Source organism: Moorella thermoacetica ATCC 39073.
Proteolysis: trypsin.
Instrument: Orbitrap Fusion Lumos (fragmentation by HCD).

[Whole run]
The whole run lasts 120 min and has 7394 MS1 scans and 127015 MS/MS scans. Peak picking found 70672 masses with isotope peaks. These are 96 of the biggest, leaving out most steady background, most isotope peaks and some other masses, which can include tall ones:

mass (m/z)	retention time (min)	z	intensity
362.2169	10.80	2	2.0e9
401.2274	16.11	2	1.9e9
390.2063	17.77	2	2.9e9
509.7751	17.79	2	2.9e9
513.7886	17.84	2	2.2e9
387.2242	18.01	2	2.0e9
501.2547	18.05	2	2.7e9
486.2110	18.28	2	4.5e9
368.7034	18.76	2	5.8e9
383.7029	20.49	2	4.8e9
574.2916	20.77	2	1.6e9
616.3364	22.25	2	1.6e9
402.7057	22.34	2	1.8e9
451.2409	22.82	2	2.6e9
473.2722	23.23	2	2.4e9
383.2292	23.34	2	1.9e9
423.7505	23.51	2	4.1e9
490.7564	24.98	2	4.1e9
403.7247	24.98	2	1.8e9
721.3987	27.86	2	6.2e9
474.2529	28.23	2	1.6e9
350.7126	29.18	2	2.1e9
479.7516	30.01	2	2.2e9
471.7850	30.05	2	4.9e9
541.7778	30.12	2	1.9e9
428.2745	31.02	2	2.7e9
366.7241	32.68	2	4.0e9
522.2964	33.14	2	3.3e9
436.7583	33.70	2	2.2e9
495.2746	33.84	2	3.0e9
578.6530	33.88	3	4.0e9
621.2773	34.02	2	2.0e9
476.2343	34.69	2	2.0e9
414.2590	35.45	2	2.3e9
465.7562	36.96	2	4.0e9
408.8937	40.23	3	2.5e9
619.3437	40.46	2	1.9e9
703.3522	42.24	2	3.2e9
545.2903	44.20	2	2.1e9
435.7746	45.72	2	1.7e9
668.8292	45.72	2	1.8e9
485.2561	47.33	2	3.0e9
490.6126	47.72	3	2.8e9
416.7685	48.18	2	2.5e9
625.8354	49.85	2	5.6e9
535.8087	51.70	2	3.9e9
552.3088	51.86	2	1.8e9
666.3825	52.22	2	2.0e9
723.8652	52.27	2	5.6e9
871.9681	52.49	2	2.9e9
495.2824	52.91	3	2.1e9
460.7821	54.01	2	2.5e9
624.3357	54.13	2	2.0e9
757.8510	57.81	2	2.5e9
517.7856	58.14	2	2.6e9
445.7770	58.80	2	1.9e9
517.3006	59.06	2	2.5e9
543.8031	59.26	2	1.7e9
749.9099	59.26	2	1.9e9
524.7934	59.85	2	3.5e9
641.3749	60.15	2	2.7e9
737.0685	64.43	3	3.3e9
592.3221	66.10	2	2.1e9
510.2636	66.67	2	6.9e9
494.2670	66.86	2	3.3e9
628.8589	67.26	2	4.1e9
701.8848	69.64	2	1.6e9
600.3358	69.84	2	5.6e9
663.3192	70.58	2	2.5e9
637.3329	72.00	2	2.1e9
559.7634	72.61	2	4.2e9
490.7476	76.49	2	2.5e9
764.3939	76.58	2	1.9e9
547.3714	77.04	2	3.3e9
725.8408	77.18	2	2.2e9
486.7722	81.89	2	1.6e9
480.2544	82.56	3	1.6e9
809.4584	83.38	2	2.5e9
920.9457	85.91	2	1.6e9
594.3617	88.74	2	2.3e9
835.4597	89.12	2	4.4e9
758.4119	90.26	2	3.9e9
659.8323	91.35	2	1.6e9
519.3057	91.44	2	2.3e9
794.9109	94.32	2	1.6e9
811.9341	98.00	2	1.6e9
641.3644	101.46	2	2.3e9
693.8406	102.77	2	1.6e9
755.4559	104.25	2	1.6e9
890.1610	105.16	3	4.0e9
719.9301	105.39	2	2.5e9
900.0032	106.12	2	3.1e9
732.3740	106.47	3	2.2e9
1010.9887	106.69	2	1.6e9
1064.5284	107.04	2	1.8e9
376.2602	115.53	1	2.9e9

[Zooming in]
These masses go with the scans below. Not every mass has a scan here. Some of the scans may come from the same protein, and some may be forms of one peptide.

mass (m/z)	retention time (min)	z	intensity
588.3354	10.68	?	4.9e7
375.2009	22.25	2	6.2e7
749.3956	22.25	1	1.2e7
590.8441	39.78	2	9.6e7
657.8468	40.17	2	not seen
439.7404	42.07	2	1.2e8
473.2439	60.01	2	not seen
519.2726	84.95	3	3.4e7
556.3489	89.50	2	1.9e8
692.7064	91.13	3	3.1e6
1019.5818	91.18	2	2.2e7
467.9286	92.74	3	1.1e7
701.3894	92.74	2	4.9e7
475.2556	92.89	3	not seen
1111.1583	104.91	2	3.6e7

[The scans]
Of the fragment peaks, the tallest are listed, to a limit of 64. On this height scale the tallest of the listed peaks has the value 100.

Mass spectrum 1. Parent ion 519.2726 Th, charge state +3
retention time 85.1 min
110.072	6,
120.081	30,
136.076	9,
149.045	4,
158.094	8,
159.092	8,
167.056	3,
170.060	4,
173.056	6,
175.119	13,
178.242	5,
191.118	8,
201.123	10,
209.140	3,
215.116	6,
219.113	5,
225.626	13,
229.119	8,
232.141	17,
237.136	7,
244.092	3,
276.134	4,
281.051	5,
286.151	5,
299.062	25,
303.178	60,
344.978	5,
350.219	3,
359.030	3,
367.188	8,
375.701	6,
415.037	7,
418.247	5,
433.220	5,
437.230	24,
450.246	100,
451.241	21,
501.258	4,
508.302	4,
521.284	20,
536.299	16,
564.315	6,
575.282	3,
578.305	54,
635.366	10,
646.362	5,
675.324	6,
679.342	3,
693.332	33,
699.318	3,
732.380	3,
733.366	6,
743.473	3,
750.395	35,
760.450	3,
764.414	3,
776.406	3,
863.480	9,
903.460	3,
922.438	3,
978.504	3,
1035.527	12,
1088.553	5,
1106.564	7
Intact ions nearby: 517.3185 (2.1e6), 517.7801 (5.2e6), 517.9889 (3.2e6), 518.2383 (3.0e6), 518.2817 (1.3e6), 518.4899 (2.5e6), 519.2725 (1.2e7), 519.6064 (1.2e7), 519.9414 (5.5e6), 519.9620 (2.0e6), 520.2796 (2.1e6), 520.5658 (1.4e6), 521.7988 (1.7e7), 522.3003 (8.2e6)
Rank 1: WLHVVDLDGAFAGR
Confidence: secure
Also possible: -
From: 1-(5-phosphoribosyl)-5-[(5-phosphoribosylamino)methylideneamino] imidazole-4-carboxamide isomerase (hisA, Q2RGW1)
Peak assignments: y1 175.12; y2 232.14; y3 303.18; y4 450.25; y4 2+ 225.63; y5 521.28; y6 578.31; y7 693.33; b3 437.23; b4 536.30; b5 635.37; b6 750.40; b6 2+ 375.70; b7 863.48; b8 978.50; b9 1035.53; b10 1106.56; y1-NH3 158.09; y2-NH3 215.12; y3-NH3 286.15; y4-NH3 433.22; y7-H2O 675.32; b6-H2O 732.38; b10-H2O 1088.55; a4 508.30; int(DG) 173.06; int(AF-CO) 191.12; int(DL-CO) 201.12; int(HV-CO) 209.14; int(AF) 219.11; int(DL) 229.12; int(HV) 237.14; int(DGA) 244.09; int(GAF) 276.13; int(LHV) 350.22; immonium H 110.07; immonium F 120.08; immonium W 159.09

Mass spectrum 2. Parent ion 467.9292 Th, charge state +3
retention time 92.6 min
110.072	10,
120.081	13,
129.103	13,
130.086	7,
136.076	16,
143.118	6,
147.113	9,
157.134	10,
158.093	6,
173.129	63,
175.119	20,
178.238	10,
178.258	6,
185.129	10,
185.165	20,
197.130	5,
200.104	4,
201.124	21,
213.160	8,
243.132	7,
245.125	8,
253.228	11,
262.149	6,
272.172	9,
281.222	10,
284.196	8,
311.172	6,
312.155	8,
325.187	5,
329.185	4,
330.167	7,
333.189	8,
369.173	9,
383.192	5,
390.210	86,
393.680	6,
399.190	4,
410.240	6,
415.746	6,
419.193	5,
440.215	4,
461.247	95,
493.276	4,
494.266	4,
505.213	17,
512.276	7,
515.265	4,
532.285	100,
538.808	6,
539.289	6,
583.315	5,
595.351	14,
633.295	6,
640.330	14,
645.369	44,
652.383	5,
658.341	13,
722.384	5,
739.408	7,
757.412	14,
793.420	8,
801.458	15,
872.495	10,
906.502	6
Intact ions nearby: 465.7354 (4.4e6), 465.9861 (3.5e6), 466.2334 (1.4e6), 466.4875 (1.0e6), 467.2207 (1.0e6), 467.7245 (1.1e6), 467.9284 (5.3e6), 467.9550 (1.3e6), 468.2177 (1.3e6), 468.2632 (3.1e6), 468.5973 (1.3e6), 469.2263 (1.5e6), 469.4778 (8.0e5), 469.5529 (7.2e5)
Rank 1: SLESLAGVLAAGASR
Confidence: secure
Also possible: -
From: 1-(5-phosphoribosyl)-5-[(5-phosphoribosylamino)methylideneamino] imidazole-4-carboxamide isomerase (hisA, Q2RGW1)
Peak assignments: y1 175.12; y2 262.15; y3 333.19; y4 390.21; y5 461.25; y6 532.29; y7 645.37; y9 801.46; y10 872.50; b2 201.12; b3 330.17; b7 658.34; b8 757.41; y1-NH3 158.09; y2-NH3 245.13; b3-H2O 312.16; b4-H2O 399.19; b5-H2O 512.28; b6-H2O 583.32; b7-H2O 640.33; a2 173.13; int(LA-CO) 157.13; int(LA) 185.13; int(VL-CO) 185.17; int(AAG) 200.10; int(VL) 213.16; int(LE) 243.13; int(VLA) 284.20; int(SLAG) 329.19

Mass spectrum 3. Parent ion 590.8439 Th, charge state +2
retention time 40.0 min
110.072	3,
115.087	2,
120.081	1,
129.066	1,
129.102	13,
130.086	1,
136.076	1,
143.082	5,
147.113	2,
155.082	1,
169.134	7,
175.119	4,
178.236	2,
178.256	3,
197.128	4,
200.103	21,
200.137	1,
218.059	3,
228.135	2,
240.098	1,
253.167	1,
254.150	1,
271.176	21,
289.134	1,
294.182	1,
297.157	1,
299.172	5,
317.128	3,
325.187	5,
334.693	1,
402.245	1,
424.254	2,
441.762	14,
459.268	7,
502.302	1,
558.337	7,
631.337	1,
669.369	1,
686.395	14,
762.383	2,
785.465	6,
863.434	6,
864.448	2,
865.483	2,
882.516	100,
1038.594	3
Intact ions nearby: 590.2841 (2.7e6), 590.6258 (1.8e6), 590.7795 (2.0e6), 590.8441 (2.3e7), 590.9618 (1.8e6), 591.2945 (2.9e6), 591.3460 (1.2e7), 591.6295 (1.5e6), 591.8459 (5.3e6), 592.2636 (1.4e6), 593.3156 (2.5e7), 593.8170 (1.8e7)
Rank 1: AAGVPVQVGGGIR
Confidence: secure
Also possible: -
From: 1-(5-phosphoribosyl)-5-[(5-phosphoribosylamino)methylideneamino] imidazole-4-carboxamide isomerase (hisA, Q2RGW1)
Peak assignments: y1 175.12; y4 402.25; y5 459.27; y6 558.34; y7 686.40; y8 785.47; y9 882.52; y9 2+ 441.76; b2 143.08; b3 200.10; b4 299.17; y2-NH3 271.18; y7-NH3 669.37; y9-NH3 865.48; a2 115.09; int(AG) 129.07; int(VP-CO) 169.13; int(VP) 197.13; int(VQ) 228.14; int(GVP) 254.15; int(PVQ) 325.19; int(VPVQ) 424.25

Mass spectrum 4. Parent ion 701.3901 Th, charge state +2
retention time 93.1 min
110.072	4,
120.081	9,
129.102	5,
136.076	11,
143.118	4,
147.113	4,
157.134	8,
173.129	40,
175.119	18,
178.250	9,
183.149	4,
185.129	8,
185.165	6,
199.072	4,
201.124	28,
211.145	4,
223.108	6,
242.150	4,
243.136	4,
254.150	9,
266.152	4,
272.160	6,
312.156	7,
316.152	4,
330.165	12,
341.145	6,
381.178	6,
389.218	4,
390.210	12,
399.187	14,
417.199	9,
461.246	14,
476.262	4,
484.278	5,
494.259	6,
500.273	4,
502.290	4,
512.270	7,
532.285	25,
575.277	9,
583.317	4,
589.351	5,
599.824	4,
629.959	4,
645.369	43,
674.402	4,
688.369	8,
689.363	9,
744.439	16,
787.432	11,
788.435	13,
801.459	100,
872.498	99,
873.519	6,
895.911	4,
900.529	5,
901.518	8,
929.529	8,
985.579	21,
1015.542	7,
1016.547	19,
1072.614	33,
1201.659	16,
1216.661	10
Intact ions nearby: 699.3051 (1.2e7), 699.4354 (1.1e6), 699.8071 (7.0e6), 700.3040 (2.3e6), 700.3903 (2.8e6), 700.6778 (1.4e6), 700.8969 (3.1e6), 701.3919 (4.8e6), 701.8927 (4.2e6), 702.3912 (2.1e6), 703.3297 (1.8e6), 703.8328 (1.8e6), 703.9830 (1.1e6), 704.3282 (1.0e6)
The same neutral mass as scan 2, in a different charge state. The peaks in common include scan 2's b3, y1, y4, y5, y6, y7, y9 and y10.
Rank 1: SLESLAGVLAAGASR
Confidence: secure
Also possible: -
From: 1-(5-phosphoribosyl)-5-[(5-phosphoribosylamino)methylideneamino] imidazole-4-carboxamide isomerase (hisA, Q2RGW1)
Peak assignments: y1 175.12; y4 390.21; y5 461.25; y6 532.29; y7 645.37; y8 744.44; y9 801.46; y10 872.50; y11 985.58; y12 1072.61; y13 1201.66; b2 201.12; b3 330.17; b4 417.20; b3-H2O 312.16; b4-H2O 399.19; b5-H2O 512.27; a2 173.13; int(LA-CO) 157.13; int(LA) 185.13; int(LAG) 242.15; int(LE) 243.14; int(SLA-H2O) 254.15; int(SLA) 272.16

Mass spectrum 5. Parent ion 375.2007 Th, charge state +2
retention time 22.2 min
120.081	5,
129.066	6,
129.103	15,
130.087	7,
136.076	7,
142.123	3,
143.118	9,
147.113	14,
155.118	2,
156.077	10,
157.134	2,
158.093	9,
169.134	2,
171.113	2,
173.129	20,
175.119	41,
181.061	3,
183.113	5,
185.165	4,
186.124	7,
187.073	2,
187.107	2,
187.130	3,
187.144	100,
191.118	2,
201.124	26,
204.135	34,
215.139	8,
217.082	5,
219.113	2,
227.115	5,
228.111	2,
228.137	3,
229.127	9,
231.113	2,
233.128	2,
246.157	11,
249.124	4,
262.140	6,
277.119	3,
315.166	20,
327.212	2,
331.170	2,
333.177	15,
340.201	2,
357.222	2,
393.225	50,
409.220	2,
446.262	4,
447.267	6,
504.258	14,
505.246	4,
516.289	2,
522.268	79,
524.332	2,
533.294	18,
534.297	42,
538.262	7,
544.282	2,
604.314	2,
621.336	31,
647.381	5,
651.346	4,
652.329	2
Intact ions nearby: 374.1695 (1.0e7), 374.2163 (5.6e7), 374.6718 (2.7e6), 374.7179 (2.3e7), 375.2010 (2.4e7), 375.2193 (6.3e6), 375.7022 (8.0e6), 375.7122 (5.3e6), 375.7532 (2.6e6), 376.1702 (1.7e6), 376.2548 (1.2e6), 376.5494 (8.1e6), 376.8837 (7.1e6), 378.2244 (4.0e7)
Rank 1: GAVEFAR
Confidence: secure
Also possible: -
From: 1-(5-phosphoribosyl)-5-[(5-phosphoribosylamino)methylideneamino] imidazole-4-carboxamide isomerase (hisA, Q2RGW1)
Peak assignments: y1 175.12; y2 246.16; y3 393.23; y4 522.27; y5 621.34; b2 129.07; b3 228.14; y1-NH3 158.09; y2-NH3 229.13; y4-H2O 504.26; y4-NH3 505.25; y5-NH3 604.31; immonium F 120.08

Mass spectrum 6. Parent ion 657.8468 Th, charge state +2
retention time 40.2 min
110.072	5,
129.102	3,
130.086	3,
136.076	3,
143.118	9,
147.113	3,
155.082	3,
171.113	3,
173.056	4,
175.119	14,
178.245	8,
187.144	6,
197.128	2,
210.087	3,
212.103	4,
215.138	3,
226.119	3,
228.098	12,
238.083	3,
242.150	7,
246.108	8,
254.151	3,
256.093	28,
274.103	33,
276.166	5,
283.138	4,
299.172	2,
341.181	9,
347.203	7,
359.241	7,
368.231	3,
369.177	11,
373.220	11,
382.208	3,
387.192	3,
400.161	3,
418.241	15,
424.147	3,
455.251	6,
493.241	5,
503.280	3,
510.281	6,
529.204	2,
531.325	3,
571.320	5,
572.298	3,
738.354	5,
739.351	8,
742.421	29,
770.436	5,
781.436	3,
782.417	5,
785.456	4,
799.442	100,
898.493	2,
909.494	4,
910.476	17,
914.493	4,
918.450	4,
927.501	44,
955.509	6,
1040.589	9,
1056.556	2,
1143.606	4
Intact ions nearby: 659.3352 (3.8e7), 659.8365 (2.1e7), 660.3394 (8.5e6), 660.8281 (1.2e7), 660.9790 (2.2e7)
Rank 1: DGTLQGPNIAATR at M+1
Confidence: secure
Also possible: -
From: 1-(5-phosphoribosyl)-5-[(5-phosphoribosylamino)methylideneamino] imidazole-4-carboxamide isomerase (hisA, Q2RGW1)
Peak assignments: y1 175.12; y2 276.17; y3 347.20; y4 418.24; y5 531.33; y7 742.42; y8 799.44; y9 927.50; y10 1040.59; y11 2+ 571.32; b2 173.06; b3 274.10; b4 387.19; y8-H2O 781.44; y8-NH3 782.42; y9-H2O 909.49; y9-NH3 910.48; y9-H2O 2+ 455.25; b3-H2O 256.09; b4-H2O 369.18; a3 246.11; int(GP) 155.08; int(TL-CO) 187.14; int(TL-H2O) 197.13; int(PN) 212.10; int(TL) 215.14; int(LQ) 242.15; int(QGP) 283.14; int(LQG) 299.17; int(GPNI) 382.21

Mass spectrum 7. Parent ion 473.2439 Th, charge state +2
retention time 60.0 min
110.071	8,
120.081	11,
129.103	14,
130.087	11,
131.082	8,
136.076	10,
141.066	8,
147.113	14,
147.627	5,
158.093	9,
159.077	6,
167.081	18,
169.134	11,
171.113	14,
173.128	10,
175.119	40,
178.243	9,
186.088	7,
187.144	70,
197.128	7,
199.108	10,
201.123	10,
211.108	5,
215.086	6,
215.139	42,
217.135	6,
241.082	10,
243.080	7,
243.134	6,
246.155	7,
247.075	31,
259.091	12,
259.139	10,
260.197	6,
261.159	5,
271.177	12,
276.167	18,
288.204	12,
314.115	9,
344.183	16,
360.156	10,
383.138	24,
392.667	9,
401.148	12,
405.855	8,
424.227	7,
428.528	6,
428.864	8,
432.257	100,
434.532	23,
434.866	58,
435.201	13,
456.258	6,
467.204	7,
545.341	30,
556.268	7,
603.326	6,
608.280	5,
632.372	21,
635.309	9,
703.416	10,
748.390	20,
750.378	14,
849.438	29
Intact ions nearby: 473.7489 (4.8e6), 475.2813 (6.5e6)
Rank 1: (-17.03)-QMASLGVTR
Confidence: secure
Also possible: -
From: 1-(5-phosphoribosyl)-5-[(5-phosphoribosylamino)methylideneamino] imidazole-4-carboxamide isomerase (hisA, Q2RGW1)
Peak assignments: y1 175.12; y2 276.17; y4 432.26; y5 545.34; y6 632.37; y7 703.42; b2 243.08; b3 314.12; b4 401.15; y1-NH3 158.09; y2-NH3 259.14; b4-H2O 383.14; a2 215.09

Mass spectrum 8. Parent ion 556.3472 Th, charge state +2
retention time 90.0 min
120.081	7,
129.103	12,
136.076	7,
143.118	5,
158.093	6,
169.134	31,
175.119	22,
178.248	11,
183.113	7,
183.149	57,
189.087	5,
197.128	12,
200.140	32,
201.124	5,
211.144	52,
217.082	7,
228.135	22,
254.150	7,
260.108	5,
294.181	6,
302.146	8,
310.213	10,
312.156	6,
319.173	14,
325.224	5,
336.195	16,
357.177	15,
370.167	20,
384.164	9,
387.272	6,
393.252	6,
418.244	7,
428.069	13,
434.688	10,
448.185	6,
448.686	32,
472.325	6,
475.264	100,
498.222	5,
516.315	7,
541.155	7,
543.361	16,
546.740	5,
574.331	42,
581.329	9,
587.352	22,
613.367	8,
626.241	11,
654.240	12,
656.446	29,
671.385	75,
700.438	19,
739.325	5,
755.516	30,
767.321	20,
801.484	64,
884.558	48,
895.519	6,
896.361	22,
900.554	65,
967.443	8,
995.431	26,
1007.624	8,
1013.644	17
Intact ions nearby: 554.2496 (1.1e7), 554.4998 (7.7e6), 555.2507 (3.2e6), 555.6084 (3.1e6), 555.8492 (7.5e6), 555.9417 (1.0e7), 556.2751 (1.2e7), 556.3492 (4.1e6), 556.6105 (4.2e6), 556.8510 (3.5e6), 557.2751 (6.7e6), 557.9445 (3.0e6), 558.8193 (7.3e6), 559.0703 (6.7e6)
Rank 1: NLEVIAAIIR
Confidence: secure
Also possible: -
From: 1-(5-phosphoribosyl)-5-[(5-phosphoribosylamino)methylideneamino] imidazole-4-carboxamide isomerase (hisA, Q2RGW1)
Peak assignments: y1 175.12; y4 472.33; y5 543.36; y6 656.45; y7 755.52; y8 884.56; b2 228.14; b3 357.18; y1-NH3 158.09; a2 200.14
Probable second peptide in the scan: PLVTLAEVLR (2+), giving b2 211.14; b3 310.21; y3 387.27; y4 516.32; y5 587.35; y6 700.44; y7 801.48; y8 900.55; y9 1013.64

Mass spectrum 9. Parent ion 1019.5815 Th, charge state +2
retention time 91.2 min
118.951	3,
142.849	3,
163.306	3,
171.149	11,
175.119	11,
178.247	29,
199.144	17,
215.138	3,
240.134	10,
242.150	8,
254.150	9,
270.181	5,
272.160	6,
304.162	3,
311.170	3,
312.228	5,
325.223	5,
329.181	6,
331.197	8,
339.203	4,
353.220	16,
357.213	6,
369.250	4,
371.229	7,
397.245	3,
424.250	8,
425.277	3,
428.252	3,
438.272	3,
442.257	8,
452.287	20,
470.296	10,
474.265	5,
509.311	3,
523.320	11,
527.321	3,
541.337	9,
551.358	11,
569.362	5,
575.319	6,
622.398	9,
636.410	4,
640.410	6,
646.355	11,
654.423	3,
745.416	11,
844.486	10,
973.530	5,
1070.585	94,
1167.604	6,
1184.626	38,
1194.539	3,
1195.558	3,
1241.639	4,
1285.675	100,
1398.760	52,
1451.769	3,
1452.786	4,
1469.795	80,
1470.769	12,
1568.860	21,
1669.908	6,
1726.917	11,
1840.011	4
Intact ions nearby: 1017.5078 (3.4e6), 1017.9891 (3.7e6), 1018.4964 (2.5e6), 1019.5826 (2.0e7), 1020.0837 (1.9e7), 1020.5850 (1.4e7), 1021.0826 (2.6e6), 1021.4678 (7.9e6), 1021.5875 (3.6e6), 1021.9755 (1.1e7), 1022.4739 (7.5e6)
Rank 1: VVLGTVAITNPEVVATAVER
Confidence: secure
Also possible: -
From: 1-(5-phosphoribosyl)-5-[(5-phosphoribosylamino)methylideneamino] imidazole-4-carboxamide isomerase (hisA, Q2RGW1)
Peak assignments: y1 175.12; y2 304.16; y4 474.27; y5 575.32; y6 646.36; y7 745.42; y8 844.49; y9 973.53; y10 1070.59; y11 1184.63; y12 1285.68; y13 1398.76; y14 1469.80; y15 1568.86; y16 1669.91; y17 1726.92; y18 1840.01; b2 199.14; b3 312.23; b4 369.25; b5 470.30; b6 569.36; b7 640.41; y11-NH3 1167.60; y14-H2O 1451.77; y14-NH3 1452.79; b5-H2O 452.29; b6-H2O 551.36; b7-H2O 622.40; a2 171.15; int(IT) 215.14; int(LGT-H2O) 254.15; int(VLG) 270.18; int(LGT) 272.16; int(ITN-H2O) 311.17; int(ITN) 329.18; int(VLGT) 371.23

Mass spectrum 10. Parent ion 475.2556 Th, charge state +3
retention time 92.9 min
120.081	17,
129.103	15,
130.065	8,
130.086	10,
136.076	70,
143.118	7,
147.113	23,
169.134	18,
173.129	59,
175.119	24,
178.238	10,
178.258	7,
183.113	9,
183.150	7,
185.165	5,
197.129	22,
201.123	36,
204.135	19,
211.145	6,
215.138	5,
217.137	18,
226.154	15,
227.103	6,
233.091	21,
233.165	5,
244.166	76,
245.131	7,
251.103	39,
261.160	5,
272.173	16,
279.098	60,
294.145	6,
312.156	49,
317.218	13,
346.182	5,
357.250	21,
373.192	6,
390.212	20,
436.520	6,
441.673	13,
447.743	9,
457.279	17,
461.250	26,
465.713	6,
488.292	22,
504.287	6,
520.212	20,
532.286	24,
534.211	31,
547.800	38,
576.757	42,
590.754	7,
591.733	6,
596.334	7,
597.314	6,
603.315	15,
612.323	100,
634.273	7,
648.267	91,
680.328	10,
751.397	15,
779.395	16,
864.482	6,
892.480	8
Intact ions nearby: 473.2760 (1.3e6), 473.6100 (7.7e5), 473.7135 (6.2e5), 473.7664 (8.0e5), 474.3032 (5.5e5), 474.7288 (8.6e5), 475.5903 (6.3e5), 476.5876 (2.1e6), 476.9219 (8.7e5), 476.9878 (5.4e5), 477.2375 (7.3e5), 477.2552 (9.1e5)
Rank 1: no reliable match

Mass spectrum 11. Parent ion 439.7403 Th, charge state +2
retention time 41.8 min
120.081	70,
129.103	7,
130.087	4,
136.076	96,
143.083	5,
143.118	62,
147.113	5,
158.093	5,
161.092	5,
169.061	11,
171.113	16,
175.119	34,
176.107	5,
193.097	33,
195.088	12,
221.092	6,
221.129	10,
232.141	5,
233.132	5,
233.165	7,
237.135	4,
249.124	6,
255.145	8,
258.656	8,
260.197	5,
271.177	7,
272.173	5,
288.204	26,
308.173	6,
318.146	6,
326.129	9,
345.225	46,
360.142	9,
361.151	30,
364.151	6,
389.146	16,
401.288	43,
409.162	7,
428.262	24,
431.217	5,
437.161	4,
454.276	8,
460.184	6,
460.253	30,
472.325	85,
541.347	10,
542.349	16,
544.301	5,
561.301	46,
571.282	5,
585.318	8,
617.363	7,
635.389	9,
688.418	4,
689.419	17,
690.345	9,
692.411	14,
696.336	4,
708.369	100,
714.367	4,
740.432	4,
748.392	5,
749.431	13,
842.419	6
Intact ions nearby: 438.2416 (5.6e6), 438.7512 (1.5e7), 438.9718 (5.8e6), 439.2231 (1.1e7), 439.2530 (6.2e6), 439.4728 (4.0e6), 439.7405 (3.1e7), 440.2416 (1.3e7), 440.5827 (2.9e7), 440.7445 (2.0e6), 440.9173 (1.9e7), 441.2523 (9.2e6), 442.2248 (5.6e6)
Rank 1: AVFTDIGR
Confidence: secure
Also possible: -
From: 1-(5-phosphoribosyl)-5-[(5-phosphoribosylamino)methylideneamino] imidazole-4-carboxamide isomerase (hisA, Q2RGW1)
Peak assignments: y1 175.12; y2 232.14; y3 345.23; y4 460.25; y5 561.30; y6 708.37; b2 171.11; y1-NH3 158.09; a2 143.12; int(FTD) 364.15; immonium F 120.08
Probable second peptide in the scan: VHHGLFGYGAEMGHIK (4+), giving y1 147.11; b2 237.14; y2 260.20; b4 431.22; y4 454.28; b5 544.30; y5 585.32; y6 714.37; b7 748.39; y8 842.42

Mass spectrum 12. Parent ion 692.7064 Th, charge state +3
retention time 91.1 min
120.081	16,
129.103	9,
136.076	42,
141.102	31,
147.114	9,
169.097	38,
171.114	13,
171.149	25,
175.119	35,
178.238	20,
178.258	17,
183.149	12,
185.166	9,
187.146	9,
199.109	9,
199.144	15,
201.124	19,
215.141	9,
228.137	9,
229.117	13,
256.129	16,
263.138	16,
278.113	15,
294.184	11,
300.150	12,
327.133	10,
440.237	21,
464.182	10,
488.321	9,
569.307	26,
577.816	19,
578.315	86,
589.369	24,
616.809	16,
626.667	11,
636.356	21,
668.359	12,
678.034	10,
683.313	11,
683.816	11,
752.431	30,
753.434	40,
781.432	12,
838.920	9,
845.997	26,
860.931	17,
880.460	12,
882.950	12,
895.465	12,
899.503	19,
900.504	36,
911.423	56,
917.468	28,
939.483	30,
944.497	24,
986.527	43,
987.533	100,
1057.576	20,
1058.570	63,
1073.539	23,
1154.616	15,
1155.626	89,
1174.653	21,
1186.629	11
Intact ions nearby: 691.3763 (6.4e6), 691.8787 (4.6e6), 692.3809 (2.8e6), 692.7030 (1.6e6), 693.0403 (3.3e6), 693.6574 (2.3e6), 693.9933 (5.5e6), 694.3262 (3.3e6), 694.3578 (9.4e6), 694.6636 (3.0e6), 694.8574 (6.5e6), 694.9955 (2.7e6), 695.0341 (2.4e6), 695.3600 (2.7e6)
Rank 1: not identified

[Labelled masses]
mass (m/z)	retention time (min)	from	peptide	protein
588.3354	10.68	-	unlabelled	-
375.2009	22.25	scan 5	GAVEFAR	hisA
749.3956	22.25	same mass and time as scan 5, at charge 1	GAVEFAR	hisA
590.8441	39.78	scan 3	AAGVPVQVGGGIR	hisA
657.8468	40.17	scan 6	DGTLQGPNIAATR at M+1	hisA
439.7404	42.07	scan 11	AVFTDIGR	hisA
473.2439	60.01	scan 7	(-17.03)-QMASLGVTR	hisA
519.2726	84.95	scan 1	WLHVVDLDGAFAGR	hisA
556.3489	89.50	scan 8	NLEVIAAIIR	hisA
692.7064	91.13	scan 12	unlabelled	-
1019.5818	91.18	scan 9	VVLGTVAITNPEVVATAVER	hisA
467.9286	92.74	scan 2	SLESLAGVLAAGASR	hisA
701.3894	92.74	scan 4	SLESLAGVLAAGASR	hisA
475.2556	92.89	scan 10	unlabelled	-
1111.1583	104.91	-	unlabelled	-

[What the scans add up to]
- Scans 1, 2, 3, 4, 5, 6, 7, 8, 9 and 11: 9 peptides of 1-(5-phosphoribosyl)-5-[(5-phosphoribosylamino)methylideneamino] imidazole-4-carboxamide isomerase (hisA, Q2RGW1). These scans cover residues 46-59, 62-119 and 147-183 of its 243 residues.